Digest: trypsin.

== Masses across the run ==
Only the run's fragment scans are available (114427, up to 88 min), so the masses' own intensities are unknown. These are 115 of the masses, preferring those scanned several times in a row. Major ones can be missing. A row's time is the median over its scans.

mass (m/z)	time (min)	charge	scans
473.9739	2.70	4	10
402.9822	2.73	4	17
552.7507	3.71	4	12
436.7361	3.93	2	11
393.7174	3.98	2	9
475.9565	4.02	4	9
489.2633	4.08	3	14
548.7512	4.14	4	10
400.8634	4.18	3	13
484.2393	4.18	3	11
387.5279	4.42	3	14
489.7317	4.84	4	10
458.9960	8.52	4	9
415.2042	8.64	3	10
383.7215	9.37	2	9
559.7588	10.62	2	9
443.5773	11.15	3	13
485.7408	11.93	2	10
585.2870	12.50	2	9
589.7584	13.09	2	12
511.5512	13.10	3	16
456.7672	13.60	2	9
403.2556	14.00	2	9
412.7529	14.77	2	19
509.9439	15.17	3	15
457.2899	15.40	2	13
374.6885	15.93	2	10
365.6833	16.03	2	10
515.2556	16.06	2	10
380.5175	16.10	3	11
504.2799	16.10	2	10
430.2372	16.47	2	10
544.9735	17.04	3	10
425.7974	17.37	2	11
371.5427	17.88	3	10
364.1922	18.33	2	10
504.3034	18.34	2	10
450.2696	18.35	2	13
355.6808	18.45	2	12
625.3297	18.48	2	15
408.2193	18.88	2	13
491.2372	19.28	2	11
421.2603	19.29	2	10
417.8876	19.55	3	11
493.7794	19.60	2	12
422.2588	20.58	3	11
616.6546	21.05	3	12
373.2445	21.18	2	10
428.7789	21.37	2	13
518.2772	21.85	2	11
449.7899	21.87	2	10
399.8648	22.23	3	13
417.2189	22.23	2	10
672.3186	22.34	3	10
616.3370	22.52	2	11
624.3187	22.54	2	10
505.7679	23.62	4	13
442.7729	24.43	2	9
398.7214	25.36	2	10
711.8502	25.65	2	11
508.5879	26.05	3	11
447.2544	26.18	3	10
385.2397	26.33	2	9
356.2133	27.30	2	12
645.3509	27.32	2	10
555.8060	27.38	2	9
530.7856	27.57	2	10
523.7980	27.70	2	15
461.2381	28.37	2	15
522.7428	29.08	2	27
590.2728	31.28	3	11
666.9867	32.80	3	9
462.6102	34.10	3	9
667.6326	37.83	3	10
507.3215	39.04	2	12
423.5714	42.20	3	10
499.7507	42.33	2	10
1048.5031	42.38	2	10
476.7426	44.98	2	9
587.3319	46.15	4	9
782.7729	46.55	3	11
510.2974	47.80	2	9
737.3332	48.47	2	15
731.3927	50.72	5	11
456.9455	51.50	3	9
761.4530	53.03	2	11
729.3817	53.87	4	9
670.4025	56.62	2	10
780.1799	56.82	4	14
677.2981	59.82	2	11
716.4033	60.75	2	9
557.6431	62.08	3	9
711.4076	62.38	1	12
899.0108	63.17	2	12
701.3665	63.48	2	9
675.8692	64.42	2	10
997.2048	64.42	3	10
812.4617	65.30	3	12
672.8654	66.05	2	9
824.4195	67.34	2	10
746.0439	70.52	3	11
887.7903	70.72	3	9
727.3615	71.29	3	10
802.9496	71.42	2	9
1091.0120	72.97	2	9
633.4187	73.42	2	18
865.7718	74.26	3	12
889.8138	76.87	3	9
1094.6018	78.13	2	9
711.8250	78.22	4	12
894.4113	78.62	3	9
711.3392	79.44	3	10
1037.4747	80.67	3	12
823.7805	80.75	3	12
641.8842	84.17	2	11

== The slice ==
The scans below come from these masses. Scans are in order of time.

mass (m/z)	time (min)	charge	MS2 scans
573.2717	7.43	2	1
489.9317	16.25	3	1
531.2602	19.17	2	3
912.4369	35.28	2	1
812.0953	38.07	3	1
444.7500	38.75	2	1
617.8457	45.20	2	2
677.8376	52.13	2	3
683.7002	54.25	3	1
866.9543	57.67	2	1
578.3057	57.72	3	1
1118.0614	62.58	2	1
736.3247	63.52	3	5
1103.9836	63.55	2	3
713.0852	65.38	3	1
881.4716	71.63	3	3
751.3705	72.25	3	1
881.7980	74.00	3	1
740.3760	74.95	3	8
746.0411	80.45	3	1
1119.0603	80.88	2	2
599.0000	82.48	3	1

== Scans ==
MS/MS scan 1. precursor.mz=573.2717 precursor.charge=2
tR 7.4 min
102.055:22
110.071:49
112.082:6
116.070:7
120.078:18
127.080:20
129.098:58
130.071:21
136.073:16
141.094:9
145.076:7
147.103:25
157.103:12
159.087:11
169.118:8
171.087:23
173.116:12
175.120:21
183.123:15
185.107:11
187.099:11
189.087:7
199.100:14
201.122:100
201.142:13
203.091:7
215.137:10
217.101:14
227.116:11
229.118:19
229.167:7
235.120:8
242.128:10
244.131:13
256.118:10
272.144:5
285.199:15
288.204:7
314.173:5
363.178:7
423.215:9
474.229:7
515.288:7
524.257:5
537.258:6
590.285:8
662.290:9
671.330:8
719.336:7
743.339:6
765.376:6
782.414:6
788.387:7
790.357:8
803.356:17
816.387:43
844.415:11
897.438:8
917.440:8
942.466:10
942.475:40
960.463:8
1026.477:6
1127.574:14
Annotated peaks: 175.120 (y1 +R) | 590.285 (y5) | 719.336 (y6 +E) | 816.387 (y7 +P) | 917.440 (y8 +T) | 229.118 (b2 +DL) | 201.122 (a2) | 102.055 (Imm-E)
Best candidate: DLTPEQATDR
Conf.: high
Runners-up: n/a

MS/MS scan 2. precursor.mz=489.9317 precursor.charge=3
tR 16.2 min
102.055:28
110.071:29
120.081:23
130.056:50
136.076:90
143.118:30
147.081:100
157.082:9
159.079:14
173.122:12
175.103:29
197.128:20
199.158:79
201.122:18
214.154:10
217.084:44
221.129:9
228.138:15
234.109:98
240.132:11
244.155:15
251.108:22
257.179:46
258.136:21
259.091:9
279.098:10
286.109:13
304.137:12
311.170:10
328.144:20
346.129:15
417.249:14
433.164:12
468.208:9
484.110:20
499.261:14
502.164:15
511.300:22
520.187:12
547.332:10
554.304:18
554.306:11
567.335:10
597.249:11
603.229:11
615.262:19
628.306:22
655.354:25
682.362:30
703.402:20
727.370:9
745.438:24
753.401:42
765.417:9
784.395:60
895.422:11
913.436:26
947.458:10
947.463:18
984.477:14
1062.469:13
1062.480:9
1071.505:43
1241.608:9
Annotated peaks: 499.261 (y4) | 628.306 (y5 +E) | 727.370 (y6 +V) | 784.395 (y7 +G) | 913.436 (y8 +E) | 984.477 (y9 +A) | 1071.505 (y10 +S) | 1241.608 (y12 +GL) | 895.422 (y8-H2O) | 102.055 (Imm-E) | 110.071 (Imm-H)
Best candidate: LIGLSAEGVESHQK
Conf.: very high
Runners-up: n/a
Likely interfering peptide: QLYDYETHLER, charge 3, m/z 489.57; its peaks: 554.304 (y4) | 655.354 (y5) | 947.458 (y7) | 1062.480 (y8)

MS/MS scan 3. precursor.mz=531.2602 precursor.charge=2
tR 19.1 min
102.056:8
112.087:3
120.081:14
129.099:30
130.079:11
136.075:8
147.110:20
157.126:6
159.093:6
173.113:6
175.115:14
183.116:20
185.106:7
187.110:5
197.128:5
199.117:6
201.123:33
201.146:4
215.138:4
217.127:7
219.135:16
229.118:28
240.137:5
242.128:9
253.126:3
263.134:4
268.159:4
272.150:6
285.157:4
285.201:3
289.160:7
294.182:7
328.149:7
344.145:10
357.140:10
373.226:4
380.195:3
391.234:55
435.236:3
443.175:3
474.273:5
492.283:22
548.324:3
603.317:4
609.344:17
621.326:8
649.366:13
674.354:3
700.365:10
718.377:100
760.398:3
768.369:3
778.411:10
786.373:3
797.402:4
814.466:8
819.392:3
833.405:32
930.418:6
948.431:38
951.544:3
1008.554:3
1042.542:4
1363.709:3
Annotated peaks: 294.182 (y2 +FK) | 391.234 (y3 +P) | 492.283 (y4 +T) | 621.326 (y5 +E) | 718.377 (y6 +P) | 833.405 (y7 +D) | 948.431 (y8 +D) | 229.118 (b2 +LD) | 344.145 (b3 +D) | 373.226 (y3-H2O) | 474.273 (y4-H2O) | 603.317 (y5-H2O) | 700.365 (y6-H2O) | 930.418 (y8-H2O) | 201.123 (a2) | 328.149 (int(PET)) | 443.175 (int(DPET)) | 102.056 (Imm-E) | 120.081 (Imm-F)
Best candidate: LDDPETPFK
Conf.: very high
Runners-up: n/a

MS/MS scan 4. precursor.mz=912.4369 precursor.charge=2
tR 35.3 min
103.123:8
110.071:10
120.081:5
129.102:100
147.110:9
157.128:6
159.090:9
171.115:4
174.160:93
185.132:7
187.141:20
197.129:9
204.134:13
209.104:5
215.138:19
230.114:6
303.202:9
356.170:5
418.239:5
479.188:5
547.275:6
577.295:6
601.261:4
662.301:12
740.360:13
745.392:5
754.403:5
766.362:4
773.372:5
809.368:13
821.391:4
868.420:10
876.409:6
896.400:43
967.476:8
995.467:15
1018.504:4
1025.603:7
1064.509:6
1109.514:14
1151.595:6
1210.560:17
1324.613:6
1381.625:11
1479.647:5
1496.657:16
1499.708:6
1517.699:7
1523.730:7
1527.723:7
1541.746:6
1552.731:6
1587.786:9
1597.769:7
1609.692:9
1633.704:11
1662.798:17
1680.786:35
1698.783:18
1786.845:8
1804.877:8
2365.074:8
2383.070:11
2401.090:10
Annotated peaks: 204.134 (y2 +GK) | 303.202 (y3 +V) | 547.275 (y5 +ED) | 662.301 (y6 +D) | 809.368 (y7 +F) | 896.400 (y8 +S) | 995.467 (y9 +V) | 1109.514 (y10 +N) | 1210.560 (y11 +T) | 1324.613 (y12 +N) | 1381.625 (y13 +G) | 1496.657 (y14 +D) | 215.138 (b2 +IT) | 129.102 (y1-H2O) | 197.129 (b2-H2O) | 120.081 (Imm-F)
Best candidate: ITIDGNTNVSFDEDVGK
Conf.: very high
Runners-up: n/a

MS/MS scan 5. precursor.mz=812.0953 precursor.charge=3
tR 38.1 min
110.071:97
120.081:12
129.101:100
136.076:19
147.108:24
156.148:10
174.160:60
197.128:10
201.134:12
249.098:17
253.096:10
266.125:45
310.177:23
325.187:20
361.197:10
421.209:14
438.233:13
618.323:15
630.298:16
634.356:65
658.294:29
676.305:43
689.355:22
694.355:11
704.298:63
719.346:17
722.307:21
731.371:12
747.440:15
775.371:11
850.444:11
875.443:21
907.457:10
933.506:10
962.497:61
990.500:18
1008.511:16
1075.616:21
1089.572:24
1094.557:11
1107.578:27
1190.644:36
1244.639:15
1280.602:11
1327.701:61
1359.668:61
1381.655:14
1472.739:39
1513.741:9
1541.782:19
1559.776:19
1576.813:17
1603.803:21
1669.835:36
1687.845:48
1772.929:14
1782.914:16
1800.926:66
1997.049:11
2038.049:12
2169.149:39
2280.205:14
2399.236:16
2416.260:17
Annotated peaks: 310.177 (y2 +YK) | 438.233 (y3 +Q) | 634.356 (y5 +PV) | 747.440 (y6 +L) | 1075.616 (y9 +ISQ) | 1190.644 (y10 +D) | 1327.701 (y11 +H) | 2169.149 (y19) | 266.125 (b2 +HQ) | 850.444 (b7) | 907.457 (b8 +G) | 1008.511 (b9 +T) | 1107.578 (b10 +V) | 1244.639 (b11 +H) | 1359.668 (b12 +D) | 1472.739 (b13 +I) | 1559.776 (b14 +S) | 1687.845 (b15 +Q) | 1800.926 (b16 +L) | 1997.049 (b18 +PV) | 129.101 (y1-H2O) | 421.209 (y3-NH3) | 2038.049 (y18-H2O) | 2280.205 (y20-NH3) | 249.098 (b2-NH3) | 361.197 (b3-H2O) | 719.346 (b6-H2O) | 990.500 (b9-H2O) | 1089.572 (b10-H2O) | 1541.782 (b14-H2O) | 1669.835 (b15-H2O) | 1782.914 (b16-H2O) | 1772.929 (a16) | 197.128 (int(PV)) | 325.187 (int(PVQ)) | 110.071 (Imm-H) | 136.076 (Imm-Y)
Best candidate: HQLQETLGTVHDISQLPVQYK
Conf.: very high
Runners-up: n/a
Likely interfering peptide: IETGNFSWASEGVAR, charge 2, m/z 812.39; its peaks: 618.323 (y6) | 689.355 (y7) | 875.443 (y8) | 1280.602 (y12) | 1381.655 (y13)

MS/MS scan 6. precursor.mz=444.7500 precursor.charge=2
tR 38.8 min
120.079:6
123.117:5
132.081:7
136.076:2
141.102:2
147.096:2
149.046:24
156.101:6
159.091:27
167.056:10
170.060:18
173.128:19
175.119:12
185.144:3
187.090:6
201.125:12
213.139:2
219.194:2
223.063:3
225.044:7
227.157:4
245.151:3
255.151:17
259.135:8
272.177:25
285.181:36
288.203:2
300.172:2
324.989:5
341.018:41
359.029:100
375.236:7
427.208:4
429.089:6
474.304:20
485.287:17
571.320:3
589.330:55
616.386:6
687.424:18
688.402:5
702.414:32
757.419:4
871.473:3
Annotated peaks: 175.119 (y1 +R) | 288.203 (y2 +L) | 375.236 (y3 +S) | 474.304 (y4 +V) | 589.330 (y5 +D) | 702.414 (y6 +I) | 300.172 (b2 +WI) | 571.320 (y5-H2O) | 272.177 (a2) | 159.091 (Imm-W)
Best candidate: WIDVSLR
Conf.: very high
Runners-up: n/a

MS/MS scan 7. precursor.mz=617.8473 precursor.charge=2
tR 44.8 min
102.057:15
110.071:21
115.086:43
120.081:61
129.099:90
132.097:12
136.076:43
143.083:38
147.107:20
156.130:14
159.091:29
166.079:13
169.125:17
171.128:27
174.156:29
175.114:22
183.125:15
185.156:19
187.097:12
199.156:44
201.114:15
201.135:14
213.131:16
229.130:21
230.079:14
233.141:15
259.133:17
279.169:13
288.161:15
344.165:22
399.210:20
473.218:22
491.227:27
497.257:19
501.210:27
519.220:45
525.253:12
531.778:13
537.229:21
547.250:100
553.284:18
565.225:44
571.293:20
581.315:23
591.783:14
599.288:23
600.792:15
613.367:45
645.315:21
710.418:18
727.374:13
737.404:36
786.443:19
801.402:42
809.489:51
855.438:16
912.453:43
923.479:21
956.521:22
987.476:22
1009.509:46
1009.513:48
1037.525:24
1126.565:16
Annotated peaks: 279.169 (y2 +LF) | 613.367 (b6) | 710.418 (b7 +P) | 809.489 (b8 +V) | 956.521 (b9 +M[Oxidation]) | 120.081 (Imm-F)
Best candidate: KLTQAAPVM[Oxidation]LF
Conf.: moderate
Runners-up: n/a

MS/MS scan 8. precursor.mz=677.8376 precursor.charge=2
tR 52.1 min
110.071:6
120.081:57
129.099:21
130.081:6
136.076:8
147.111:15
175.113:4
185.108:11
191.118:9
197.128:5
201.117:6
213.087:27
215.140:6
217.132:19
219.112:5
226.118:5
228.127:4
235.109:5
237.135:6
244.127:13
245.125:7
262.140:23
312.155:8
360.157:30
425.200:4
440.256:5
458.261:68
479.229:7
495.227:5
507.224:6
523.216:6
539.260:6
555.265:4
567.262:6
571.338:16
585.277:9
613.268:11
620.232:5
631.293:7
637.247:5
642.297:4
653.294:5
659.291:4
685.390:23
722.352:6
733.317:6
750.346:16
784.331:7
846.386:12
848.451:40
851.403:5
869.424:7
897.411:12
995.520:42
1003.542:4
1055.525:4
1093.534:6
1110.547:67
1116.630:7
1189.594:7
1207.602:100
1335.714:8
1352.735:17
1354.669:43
Annotated peaks: 147.111 (y1 +K) | 262.140 (y2 +D) | 458.261 (y4 +PV) | 685.390 (y6 +NL) | 848.451 (y7 +Y) | 995.520 (y8 +F) | 1110.547 (y9 +D) | 1207.602 (y10 +P) | 360.157 (b3 +FPD) | 507.224 (b4 +F) | 784.331 (b6 +YN) | 897.411 (b7 +L) | 1093.534 (b9 +PV) | 244.127 (y2-H2O) | 1189.594 (y10-H2O) | 217.132 (a2) | 479.229 (a4) | 869.424 (a7) | 1354.669 (prec) | 197.128 (int(PV)) | 213.087 (int(PD)) | 312.155 (int(PVD)) | 523.216 (int(PDFY)) | 750.346 (int(PDFYNL)) | 120.081 (Imm-F) | 136.076 (Imm-Y)
Best candidate: FPDFYNLPVDK
Conf.: very high
Runners-up: n/a

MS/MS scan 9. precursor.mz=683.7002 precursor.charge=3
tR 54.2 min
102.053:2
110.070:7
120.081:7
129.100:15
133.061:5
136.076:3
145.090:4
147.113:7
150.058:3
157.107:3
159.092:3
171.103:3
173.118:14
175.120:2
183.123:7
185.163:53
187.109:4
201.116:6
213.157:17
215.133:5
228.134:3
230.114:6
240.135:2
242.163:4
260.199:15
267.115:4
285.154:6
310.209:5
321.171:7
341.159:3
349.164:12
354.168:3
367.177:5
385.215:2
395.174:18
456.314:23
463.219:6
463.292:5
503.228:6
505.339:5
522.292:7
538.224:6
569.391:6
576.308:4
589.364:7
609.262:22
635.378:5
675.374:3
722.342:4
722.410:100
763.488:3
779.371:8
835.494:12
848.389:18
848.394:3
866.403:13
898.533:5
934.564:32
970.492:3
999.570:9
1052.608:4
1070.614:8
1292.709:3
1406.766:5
Annotated peaks: 147.113 (y1 +K) | 260.199 (y2 +L) | 456.314 (y4 +PV) | 569.391 (y5 +L) | 898.533 (y8 +DDV) | 999.570 (y9 +T) | 1070.614 (y10 +A) | 538.224 (b5) | 609.262 (b6 +A) | 722.342 (b7 +L) | 779.371 (b8 +G) | 866.403 (b9 +S) | 1052.608 (y10-H2O) | 848.389 (b9-H2O) | 110.070 (Imm-H)
Best candidate: HEAAEALGSIATDDVLPVLK
Conf.: very high
Runners-up: n/a

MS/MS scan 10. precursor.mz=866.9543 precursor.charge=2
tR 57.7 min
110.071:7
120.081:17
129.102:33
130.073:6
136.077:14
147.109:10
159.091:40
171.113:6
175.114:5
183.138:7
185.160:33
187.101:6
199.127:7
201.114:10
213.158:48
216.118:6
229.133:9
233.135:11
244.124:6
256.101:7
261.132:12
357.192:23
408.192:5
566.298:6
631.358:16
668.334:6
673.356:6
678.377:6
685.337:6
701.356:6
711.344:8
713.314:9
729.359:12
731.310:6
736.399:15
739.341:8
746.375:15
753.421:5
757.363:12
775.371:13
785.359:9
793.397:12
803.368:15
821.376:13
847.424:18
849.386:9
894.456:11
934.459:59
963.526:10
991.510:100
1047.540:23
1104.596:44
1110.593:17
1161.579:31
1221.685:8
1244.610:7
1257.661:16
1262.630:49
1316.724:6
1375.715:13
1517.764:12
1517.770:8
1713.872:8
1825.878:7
Annotated peaks: 566.298 (y5) | 736.399 (y7 +GL) | 963.526 (y9 +NL) | 1110.593 (y10 +F) | 1257.661 (y11 +F) | 1517.770 (y13 +PY) | 129.102 (y1-H2O) | 120.081 (Imm-F) | 136.077 (Imm-Y)
Best candidate: KSPYFFNLGLFNTGK
Conf.: high
Runners-up: n/a
Likely interfering peptide: LGWLTNLSTDTGANLR, charge 2, m/z 866.45; its peaks: 171.113 (b2) | 357.192 (b3) | 746.375 (y7) | 847.424 (y8) | 934.459 (y9) | 1047.540 (y10) | 1161.579 (y11) | 1262.630 (y12) | 1375.715 (y13)

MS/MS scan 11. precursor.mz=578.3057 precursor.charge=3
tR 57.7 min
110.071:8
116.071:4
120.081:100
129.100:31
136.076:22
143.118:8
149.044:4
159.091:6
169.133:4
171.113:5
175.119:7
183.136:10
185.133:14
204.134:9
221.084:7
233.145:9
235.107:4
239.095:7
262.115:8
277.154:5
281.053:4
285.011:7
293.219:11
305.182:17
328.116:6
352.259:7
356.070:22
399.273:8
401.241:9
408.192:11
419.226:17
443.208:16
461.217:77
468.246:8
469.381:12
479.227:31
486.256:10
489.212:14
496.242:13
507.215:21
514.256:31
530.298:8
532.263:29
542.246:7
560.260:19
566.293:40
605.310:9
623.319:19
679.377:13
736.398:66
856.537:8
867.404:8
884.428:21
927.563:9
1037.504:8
Annotated peaks: 204.134 (y2 +GK) | 305.182 (y3 +T) | 419.226 (y4 +N) | 566.293 (y5 +F) | 679.377 (y6 +L) | 736.398 (y7 +G) | 623.319 (b5) | 884.428 (b7 +FN) | 605.310 (b5-H2O) | 867.404 (b7-NH3) | 1037.504 (b9-NH3) | 408.192 (int(PYF)) | 120.081 (Imm-F) | 136.076 (Imm-Y)
Best candidate: KSPYFFNLGLFNTGK
Conf.: very high
Runners-up: n/a

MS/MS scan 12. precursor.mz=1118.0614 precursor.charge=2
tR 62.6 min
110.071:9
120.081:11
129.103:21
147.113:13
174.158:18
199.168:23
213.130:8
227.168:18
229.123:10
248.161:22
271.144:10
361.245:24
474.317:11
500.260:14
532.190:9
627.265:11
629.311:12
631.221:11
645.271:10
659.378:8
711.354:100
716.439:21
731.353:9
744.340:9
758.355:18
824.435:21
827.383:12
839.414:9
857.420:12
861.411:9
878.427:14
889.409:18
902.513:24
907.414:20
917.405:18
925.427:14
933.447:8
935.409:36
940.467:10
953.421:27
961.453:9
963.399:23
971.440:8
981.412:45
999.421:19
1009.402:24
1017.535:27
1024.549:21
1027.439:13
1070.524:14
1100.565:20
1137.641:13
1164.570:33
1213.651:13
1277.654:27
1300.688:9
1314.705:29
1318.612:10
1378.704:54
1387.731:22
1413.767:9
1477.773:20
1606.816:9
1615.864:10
Annotated peaks: 147.113 (y1 +K) | 248.161 (y2 +T) | 361.245 (y3 +I) | 902.513 (y8) | 1017.535 (y9 +D) | 1164.570 (y10 +M[Oxidation]) | 1277.654 (y11 +L) | 1378.704 (y12 +T) | 1477.773 (y13 +V) | 1606.816 (y14 +E) | 629.311 (b6) | 758.355 (b7 +E) | 857.420 (b8 +V) | 129.103 (y1-H2O) | 1213.651 (y11-CH4SO) | 1314.705 (y12-CH4SO) | 1413.767 (y13-CH4SO) | 839.414 (b8-H2O) | 940.467 (b9-H2O)
Best candidate: LLSEGEEVTLM[Oxidation]DWGNAIITK
Conf.: very high
Runners-up: n/a

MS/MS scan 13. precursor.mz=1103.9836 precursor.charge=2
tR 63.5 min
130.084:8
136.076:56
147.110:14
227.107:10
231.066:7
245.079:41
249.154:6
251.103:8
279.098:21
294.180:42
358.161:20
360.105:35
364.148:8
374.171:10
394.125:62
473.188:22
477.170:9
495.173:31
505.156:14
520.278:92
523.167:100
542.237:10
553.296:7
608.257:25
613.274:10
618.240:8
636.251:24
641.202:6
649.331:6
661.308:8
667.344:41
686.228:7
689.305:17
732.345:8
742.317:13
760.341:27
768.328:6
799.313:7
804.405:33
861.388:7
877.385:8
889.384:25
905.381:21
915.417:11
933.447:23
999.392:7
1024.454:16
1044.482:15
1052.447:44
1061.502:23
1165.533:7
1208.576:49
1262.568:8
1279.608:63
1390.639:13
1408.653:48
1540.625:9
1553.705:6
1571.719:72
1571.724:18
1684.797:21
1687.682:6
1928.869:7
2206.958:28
Annotated peaks: 147.110 (y1 +K) | 294.180 (y2 +F) | 520.278 (y4 +PE) | 667.344 (y5 +F) | 804.405 (y6 +H) | 933.447 (y7 +E) | 1061.502 (y8 +Q) | 1208.576 (y9 +F) | 1279.608 (y10 +A) | 1408.653 (y11 +E) | 1571.719 (y12 +Y) | 1684.797 (y13 +I) | 1928.869 (y15 +DE) | 279.098 (b2 +YD) | 394.125 (b3 +D) | 523.167 (b4 +E) | 636.251 (b5 +I) | 799.313 (b6 +Y) | 999.392 (b8 +EA) | 1540.625 (b12) | 1687.682 (b13 +F) | 130.084 (y1-NH3) | 649.331 (y5-H2O) | 1044.482 (y8-NH3) | 1390.639 (y11-H2O) | 1553.705 (y12-H2O) | 505.156 (b4-H2O) | 618.240 (b5-H2O) | 251.103 (a2) | 495.173 (a4) | 608.257 (a5) | 2206.958 (prec) | 245.079 (int(DE)) | 358.161 (int(DEI)) | 360.105 (int(DDE)) | 364.148 (int(YEA)) | 374.171 (int(FPE)) | 473.188 (int(DDEI)) | 542.237 (int(FQEH)) | 136.076 (Imm-Y)
Best candidate: YDDEIYEAFQEHFPEFK
Conf.: very high
Runners-up: n/a

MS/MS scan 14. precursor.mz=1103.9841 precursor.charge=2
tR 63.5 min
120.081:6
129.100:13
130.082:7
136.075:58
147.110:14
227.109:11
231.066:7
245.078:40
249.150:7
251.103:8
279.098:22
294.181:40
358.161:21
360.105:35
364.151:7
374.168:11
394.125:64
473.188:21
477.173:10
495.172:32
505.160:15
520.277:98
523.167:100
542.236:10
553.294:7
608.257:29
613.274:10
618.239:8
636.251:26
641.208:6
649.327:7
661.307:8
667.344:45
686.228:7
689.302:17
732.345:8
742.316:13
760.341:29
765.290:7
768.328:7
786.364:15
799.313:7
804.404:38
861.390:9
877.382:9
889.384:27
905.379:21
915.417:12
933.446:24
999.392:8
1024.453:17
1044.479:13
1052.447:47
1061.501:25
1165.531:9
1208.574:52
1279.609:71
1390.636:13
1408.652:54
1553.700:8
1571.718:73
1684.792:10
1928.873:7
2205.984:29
Same precursor as scan 13 and at about the same time. Shared peaks include that scan's y7, y8, y9, y10, y11, y12, y13 and y15.
Annotated peaks: 294.181 (y2 +FK) | 520.277 (y4 +PE) | 667.344 (y5 +F) | 804.404 (y6 +H) | 933.446 (y7 +E) | 1061.501 (y8 +Q) | 1208.574 (y9 +F) | 1279.609 (y10 +A) | 1408.652 (y11 +E) | 1571.718 (y12 +Y) | 786.364 (y12(2+)) | 1684.792 (y13 +I) | 1928.873 (y15 +DE) | 279.098 (b2 +YD) | 394.125 (b3 +D) | 523.167 (b4 +E) | 636.251 (b5 +I) | 799.313 (b6 +Y) | 999.392 (b8 +EA) | 1044.479 (y8-NH3) | 1390.636 (y11-H2O) | 1553.700 (y12-H2O) | 505.160 (b4-H2O) | 618.239 (b5-H2O) | 251.103 (a2) | 495.172 (a4) | 608.257 (a5) | 245.078 (int(DE)) | 358.161 (int(DEI)) | 360.105 (int(DDE)) | 364.151 (int(YEA)) | 473.188 (int(DDEI)) | 542.236 (int(FQEH)) | 120.081 (Imm-F) | 136.075 (Imm-Y)
Best candidate: YDDEIYEAFQEHFPEFK
Conf.: very high
Runners-up: n/a

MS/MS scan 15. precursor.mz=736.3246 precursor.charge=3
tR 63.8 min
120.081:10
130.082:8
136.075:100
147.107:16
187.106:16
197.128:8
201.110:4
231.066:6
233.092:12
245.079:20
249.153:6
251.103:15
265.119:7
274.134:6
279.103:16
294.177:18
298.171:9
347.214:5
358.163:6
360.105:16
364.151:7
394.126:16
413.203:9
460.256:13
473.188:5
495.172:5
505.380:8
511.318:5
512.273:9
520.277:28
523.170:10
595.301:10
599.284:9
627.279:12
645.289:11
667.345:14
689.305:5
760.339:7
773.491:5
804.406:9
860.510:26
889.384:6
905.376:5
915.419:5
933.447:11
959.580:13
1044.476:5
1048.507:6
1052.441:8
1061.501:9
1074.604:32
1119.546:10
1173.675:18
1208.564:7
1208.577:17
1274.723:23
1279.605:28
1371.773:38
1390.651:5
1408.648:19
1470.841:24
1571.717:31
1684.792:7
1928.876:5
The same neutral mass as scan 13, in a different charge state and at about the same time. The peaks in common include scan 13's y7, y8, y9, y10, y11, y12, y13 and y15.
Annotated peaks: 294.177 (y2 +FK) | 520.277 (y4 +PE) | 667.345 (y5 +F) | 804.406 (y6 +H) | 933.447 (y7 +E) | 1061.501 (y8 +Q) | 1208.577 (y9 +F) | 1279.605 (y10 +A) | 1408.648 (y11 +E) | 1571.717 (y12 +Y) | 1684.792 (y13 +I) | 1928.876 (y15 +DE) | 279.103 (b2 +YD) | 394.126 (b3 +D) | 523.170 (b4 +E) | 1044.476 (y8-NH3) | 1390.651 (y11-H2O) | 251.103 (a2) | 495.172 (a4) | 245.079 (int(DE)) | 358.163 (int(DEI)) | 360.105 (int(DDE)) | 364.151 (int(YEA)) | 473.188 (int(DDEI)) | 120.081 (Imm-F) | 136.075 (Imm-Y)
Best candidate: YDDEIYEAFQEHFPEFK
Conf.: very high
Runners-up: n/a

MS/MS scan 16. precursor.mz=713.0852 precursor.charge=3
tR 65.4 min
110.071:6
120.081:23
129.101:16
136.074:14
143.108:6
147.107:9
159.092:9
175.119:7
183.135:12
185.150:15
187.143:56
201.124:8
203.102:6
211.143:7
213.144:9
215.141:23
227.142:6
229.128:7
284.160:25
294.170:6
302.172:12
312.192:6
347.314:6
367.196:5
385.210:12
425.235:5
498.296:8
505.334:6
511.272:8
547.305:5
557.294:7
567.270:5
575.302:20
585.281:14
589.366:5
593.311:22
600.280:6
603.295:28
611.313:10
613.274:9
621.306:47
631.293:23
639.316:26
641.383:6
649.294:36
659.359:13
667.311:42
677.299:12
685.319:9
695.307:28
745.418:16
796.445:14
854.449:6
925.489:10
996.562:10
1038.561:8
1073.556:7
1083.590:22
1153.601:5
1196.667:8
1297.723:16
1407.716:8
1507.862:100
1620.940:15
Annotated peaks: 175.119 (y1 +R) | 796.445 (y7) | 996.562 (y9 +SI) | 1083.590 (y10 +S) | 1196.667 (y11 +L) | 1297.723 (y12 +T) | 1507.862 (y14 +PI) | 1620.940 (y15 +I) | 215.141 (b2 +TI) | 302.172 (b3 +S) | 284.160 (b3-H2O) | 385.210 (b4-H2O) | 498.296 (b5-H2O) | 187.143 (a2) | 312.192 (int(PIT)) | 110.071 (Imm-H)
Best candidate: TISTIIPITLSSIHSIGNIR with an M+1 precursor
Conf.: very high
Runners-up: n/a

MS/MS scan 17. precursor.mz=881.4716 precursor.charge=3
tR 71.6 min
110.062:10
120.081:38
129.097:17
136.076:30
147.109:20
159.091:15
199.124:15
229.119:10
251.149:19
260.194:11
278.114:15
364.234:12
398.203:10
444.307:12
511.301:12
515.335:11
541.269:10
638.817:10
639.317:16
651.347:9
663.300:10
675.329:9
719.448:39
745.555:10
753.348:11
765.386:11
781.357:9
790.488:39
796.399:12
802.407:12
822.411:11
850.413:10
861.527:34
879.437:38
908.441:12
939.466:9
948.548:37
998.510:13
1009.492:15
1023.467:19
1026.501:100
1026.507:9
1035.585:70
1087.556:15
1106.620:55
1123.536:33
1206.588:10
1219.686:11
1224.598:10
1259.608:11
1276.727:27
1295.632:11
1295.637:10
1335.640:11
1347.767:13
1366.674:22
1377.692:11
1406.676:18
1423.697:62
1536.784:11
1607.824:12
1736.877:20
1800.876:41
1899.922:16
Annotated peaks: 260.194 (y2 +IK) | 719.448 (y7) | 790.488 (y8 +A) | 861.527 (y9 +A) | 948.548 (y10 +S) | 1035.585 (y11 +S) | 1106.620 (y12 +A) | 1219.686 (y13 +L) | 1276.727 (y14 +G) | 1347.767 (y15 +A) | 251.149 (b2 +LH) | 364.234 (b3 +I) | 651.347 (b6 +ASE) | 765.386 (b7 +N) | 879.437 (b8 +N) | 1026.501 (b9 +F) | 1123.536 (b10 +P) | 1224.598 (b11 +T) | 1295.637 (b12 +A) | 1366.674 (b13 +A) | 1423.697 (b14 +G) | 1536.784 (b15 +L) | 1607.824 (b16 +A) | 1009.492 (b9-NH3) | 1206.588 (b11-H2O) | 639.317 (b12-H2O(2+)) | 675.329 (b13-NH3(2+)) | 1406.676 (b14-NH3) | 998.510 (a9) | 398.203 (int(PTAAG)) | 120.081 (Imm-F)
Best candidate: LHIASENNFPTAAGLASSAAGFAALIK
Conf.: very high
Runners-up: n/a

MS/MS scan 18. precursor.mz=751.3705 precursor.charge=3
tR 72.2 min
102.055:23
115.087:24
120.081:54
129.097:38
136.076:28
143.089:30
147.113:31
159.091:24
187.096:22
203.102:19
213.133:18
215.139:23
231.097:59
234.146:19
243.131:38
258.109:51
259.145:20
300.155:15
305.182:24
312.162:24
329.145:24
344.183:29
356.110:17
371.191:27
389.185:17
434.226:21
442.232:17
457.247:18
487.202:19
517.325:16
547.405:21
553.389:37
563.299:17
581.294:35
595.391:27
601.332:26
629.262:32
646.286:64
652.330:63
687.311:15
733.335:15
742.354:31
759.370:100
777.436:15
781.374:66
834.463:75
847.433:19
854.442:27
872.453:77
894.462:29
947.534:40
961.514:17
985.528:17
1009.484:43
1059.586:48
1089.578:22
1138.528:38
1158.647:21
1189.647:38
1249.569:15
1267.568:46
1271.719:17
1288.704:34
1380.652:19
Annotated peaks: 147.113 (y1 +K) | 234.146 (y2 +S) | 305.182 (y3 +A) | 434.226 (y4 +E) | 581.294 (y5 +F) | 652.330 (y6 +A) | 781.374 (y7 +E) | 894.462 (y8 +L) | 1009.484 (y9 +D) | 1138.528 (y10 +E) | 1267.568 (y11 +E) | 1380.652 (y12 +I) | 389.185 (b3 +QM[Oxidation]I) | 646.286 (b5 +QE) | 759.370 (b6 +I) | 872.453 (b7 +I) | 1249.569 (y11-H2O) | 629.262 (b5-NH3) | 854.442 (b7-H2O) | 258.109 (int(QE)) | 371.191 (int(IQE)) | 487.202 (int(IEED)) | 102.055 (Imm-E) | 120.081 (Imm-F)
Best candidate: QM[Oxidation]IQEIIIEEDLEAFEASK
Conf.: very high
Runners-up: n/a

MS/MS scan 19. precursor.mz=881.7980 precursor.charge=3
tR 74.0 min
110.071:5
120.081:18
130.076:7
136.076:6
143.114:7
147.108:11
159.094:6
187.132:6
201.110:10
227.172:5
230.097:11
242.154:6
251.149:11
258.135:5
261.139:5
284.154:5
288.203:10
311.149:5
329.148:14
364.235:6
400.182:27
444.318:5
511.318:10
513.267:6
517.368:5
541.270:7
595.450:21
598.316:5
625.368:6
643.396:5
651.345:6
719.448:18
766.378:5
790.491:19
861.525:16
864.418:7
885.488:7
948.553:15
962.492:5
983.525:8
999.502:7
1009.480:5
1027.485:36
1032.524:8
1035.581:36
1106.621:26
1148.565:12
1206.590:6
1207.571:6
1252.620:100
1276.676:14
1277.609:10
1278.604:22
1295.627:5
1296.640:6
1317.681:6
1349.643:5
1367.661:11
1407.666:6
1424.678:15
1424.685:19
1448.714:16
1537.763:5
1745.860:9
Relative to scan 17, this peptide measures about 0.98 Da heavier. The peaks in common include that scan's b3, b6, y7, y8, y9, y10, y11 and y12. Moved by the same mass: that scan's b7 to 766.378, b9 to 1027.485, b12 to 1296.640, b13 to 1367.661, b14 to 1424.678.
Annotated peaks: 444.318 (y4) | 719.448 (y7 +GFA) | 790.491 (y8 +A) | 861.525 (y9 +A) | 948.553 (y10 +S) | 1035.581 (y11 +S) | 1106.621 (y12 +A) | 251.149 (b2 +LH) | 364.235 (b3 +I) | 651.345 (b6 +ASE) | 766.378 (b7 +N[Deamidated]) | 1027.485 (b9 +NF) | 1296.640 (b12 +PTA) | 1367.661 (b13 +A) | 1424.678 (b14 +G) | 1537.763 (b15 +L) | 1009.480 (b9-H2O) | 1207.571 (b11-H2O) | 1278.604 (b12-H2O) | 1349.643 (b13-H2O) | 1407.666 (b14-NH3) | 110.071 (Imm-H) | 120.081 (Imm-F)
Best candidate: LHIASEN[Deamidated]NFPTAAGLASSAAGFAALIK
Conf.: high
Runners-up: LHIASENN[Deamidated]FPTAAGLASSAAGFAALIK - very low
Too few site-determining ions to place the modification firmly.

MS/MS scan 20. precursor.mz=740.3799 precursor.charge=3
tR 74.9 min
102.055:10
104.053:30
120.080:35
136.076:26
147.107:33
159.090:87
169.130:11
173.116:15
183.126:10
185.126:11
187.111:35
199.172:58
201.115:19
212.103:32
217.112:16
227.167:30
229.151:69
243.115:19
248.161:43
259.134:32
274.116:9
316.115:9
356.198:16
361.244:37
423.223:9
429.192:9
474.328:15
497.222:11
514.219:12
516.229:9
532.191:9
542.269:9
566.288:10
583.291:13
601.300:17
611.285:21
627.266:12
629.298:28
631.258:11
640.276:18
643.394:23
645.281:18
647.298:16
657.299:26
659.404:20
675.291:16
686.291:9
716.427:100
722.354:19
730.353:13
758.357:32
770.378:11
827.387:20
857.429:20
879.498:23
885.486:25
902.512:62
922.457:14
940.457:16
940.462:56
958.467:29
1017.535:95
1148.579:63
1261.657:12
Against scan 12, this peptide measures about 15.99 Da lighter. Recurring here: scan 12's b7, b8, y2, y3, y8 and y9. Moved by the same mass: scan 12's y10 to 1148.579, y11 to 1261.657.
Annotated peaks: 248.161 (y2 +TK) | 361.244 (y3 +I) | 474.328 (y4 +I) | 659.404 (y6 +NA) | 716.427 (y7 +G) | 902.512 (y8 +W) | 1017.535 (y9 +D) | 1148.579 (y10 +M) | 1261.657 (y11 +L) | 758.357 (b7) | 857.429 (b8 +V) | 958.467 (b9 +T) | 229.151 (y4-NH3(2+)) | 885.486 (y8-NH3) | 566.288 (y10-NH3(2+)) | 940.462 (b9-H2O) | 316.115 (int(EGE)) | 102.055 (Imm-E) | 104.053 (Imm-M) | 159.090 (Imm-W)
Best candidate: LLSEGEEVTLMDWGNAIITK
Conf.: very high
Runners-up: n/a

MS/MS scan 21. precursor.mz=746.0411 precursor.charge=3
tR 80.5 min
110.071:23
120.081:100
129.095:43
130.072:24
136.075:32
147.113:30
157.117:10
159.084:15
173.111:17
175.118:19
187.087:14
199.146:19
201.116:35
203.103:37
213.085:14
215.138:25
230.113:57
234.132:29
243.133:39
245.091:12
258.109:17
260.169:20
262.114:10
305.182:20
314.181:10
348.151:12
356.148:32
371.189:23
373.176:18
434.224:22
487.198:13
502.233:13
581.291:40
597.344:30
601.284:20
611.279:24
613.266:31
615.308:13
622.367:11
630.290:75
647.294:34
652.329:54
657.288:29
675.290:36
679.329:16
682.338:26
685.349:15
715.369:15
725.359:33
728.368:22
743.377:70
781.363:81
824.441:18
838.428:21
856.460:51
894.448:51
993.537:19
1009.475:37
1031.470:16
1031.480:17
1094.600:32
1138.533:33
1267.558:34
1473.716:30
Compared with scan 18, the neutral mass is about 15.99 Da lighter. Shared peaks include that scan's y4, y5, y6, y7, y8, y9, y10 and y11. Moved by the same mass: scan 18's b5 to 630.290, b6 to 743.377, b7 to 856.460.
Annotated peaks: 147.113 (y1 +K) | 305.182 (y3 +AS) | 434.224 (y4 +E) | 581.291 (y5 +F) | 652.329 (y6 +A) | 781.363 (y7 +E) | 894.448 (y8 +L) | 1009.475 (y9 +D) | 1138.533 (y10 +E) | 1267.558 (y11 +E) | 630.290 (b5) | 743.377 (b6 +I) | 856.460 (b7 +I) | 613.266 (b5-NH3) | 725.359 (b6-H2O) | 215.138 (int(EI-CO)) | 230.113 (int(QE-CO)) | 243.133 (int(EI)) | 258.109 (int(QE)) | 371.189 (int(IQE)) | 502.233 (int(MIQE)) | 120.081 (Imm-F)
Best candidate: QMIQEIIIEEDLEAFEASK
Conf.: very high
Runners-up: n/a

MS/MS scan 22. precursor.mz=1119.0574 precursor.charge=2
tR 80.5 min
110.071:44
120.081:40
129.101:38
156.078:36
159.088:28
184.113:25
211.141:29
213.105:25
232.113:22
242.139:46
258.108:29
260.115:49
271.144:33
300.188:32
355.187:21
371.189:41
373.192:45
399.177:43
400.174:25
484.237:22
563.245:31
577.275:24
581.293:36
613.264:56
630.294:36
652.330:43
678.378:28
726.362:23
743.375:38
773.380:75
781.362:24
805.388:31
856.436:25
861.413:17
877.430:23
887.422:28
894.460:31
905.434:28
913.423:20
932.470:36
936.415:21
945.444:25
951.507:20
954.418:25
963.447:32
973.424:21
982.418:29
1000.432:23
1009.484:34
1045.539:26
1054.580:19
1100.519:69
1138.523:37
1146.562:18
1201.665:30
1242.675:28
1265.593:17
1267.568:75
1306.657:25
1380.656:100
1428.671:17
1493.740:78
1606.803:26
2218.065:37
Annotated peaks: 581.293 (y5) | 652.330 (y6 +A) | 781.362 (y7 +E) | 894.460 (y8 +L) | 1009.484 (y9 +D) | 1138.523 (y10 +E) | 1267.568 (y11 +E) | 1380.656 (y12 +I) | 1493.740 (y13 +I) | 1606.803 (y14 +I) | 932.470 (y16(2+) +QE) | 373.192 (b3 +QMI) | 630.294 (b5 +QE) | 743.375 (b6 +I) | 129.101 (y1-H2O) | 877.430 (y8-NH3) | 1045.539 (y18-H2O(2+)) | 613.264 (b5-NH3) | 232.113 (a2) | 120.081 (Imm-F)
Best candidate: QMIQEIIIEEDLEAFEASK with an M+1 precursor
Conf.: very high
Runners-up: n/a

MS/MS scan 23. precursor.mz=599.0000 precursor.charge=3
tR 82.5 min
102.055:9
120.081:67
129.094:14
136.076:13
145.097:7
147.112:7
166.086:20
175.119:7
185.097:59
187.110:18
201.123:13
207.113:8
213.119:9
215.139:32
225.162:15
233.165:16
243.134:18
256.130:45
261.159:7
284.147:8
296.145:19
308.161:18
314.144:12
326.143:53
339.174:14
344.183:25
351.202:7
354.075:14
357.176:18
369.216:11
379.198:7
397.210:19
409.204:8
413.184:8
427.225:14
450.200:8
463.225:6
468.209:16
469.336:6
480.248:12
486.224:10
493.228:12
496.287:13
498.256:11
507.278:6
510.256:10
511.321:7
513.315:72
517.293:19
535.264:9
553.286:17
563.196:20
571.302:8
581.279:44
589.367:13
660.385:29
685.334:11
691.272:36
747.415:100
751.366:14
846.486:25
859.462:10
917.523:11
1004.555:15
Annotated peaks: 175.119 (y1 +R) | 513.315 (y4 +PQL) | 660.385 (y5 +F) | 747.415 (y6 +S) | 846.486 (y7 +V) | 917.523 (y8 +A) | 1004.555 (y9 +S) | 261.159 (b2 +LF) | 496.287 (y4-NH3) | 859.462 (b8-H2O) | 233.165 (a2) | 120.081 (Imm-F)
Best candidate: LFDLTSLSAVSFPQLR with an M+1 precursor
Conf.: very high
Runners-up: n/a

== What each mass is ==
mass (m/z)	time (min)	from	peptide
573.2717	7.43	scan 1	DLTPEQATDR
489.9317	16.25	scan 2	LIGLSAEGVESHQK
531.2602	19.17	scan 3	LDDPETPFK
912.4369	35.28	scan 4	ITIDGNTNVSFDEDVGK
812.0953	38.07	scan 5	HQLQETLGTVHDISQLPVQYK
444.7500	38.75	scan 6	WIDVSLR
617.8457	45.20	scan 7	KLTQAAPVM[Oxidation]LF (uncertain)
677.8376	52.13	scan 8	FPDFYNLPVDK
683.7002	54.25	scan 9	HEAAEALGSIATDDVLPVLK
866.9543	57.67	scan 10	KSPYFFNLGLFNTGK
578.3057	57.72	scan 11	KSPYFFNLGLFNTGK
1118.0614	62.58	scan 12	LLSEGEEVTLM[Oxidation]DWGNAIITK
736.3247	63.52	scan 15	YDDEIYEAFQEHFPEFK
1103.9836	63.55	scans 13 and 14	YDDEIYEAFQEHFPEFK
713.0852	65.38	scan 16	TISTIIPITLSSIHSIGNIR with an M+1 precursor
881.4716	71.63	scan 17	LHIASENNFPTAAGLASSAAGFAALIK
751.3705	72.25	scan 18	QM[Oxidation]IQEIIIEEDLEAFEASK
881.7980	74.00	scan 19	LHIASEN[Deamidated]NFPTAAGLASSAAGFAALIK (site uncertain)
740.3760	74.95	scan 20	LLSEGEEVTLMDWGNAIITK
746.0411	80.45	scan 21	QMIQEIIIEEDLEAFEASK
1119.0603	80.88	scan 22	QMIQEIIIEEDLEAFEASK with an M+1 precursor
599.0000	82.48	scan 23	LFDLTSLSAVSFPQLR with an M+1 precursor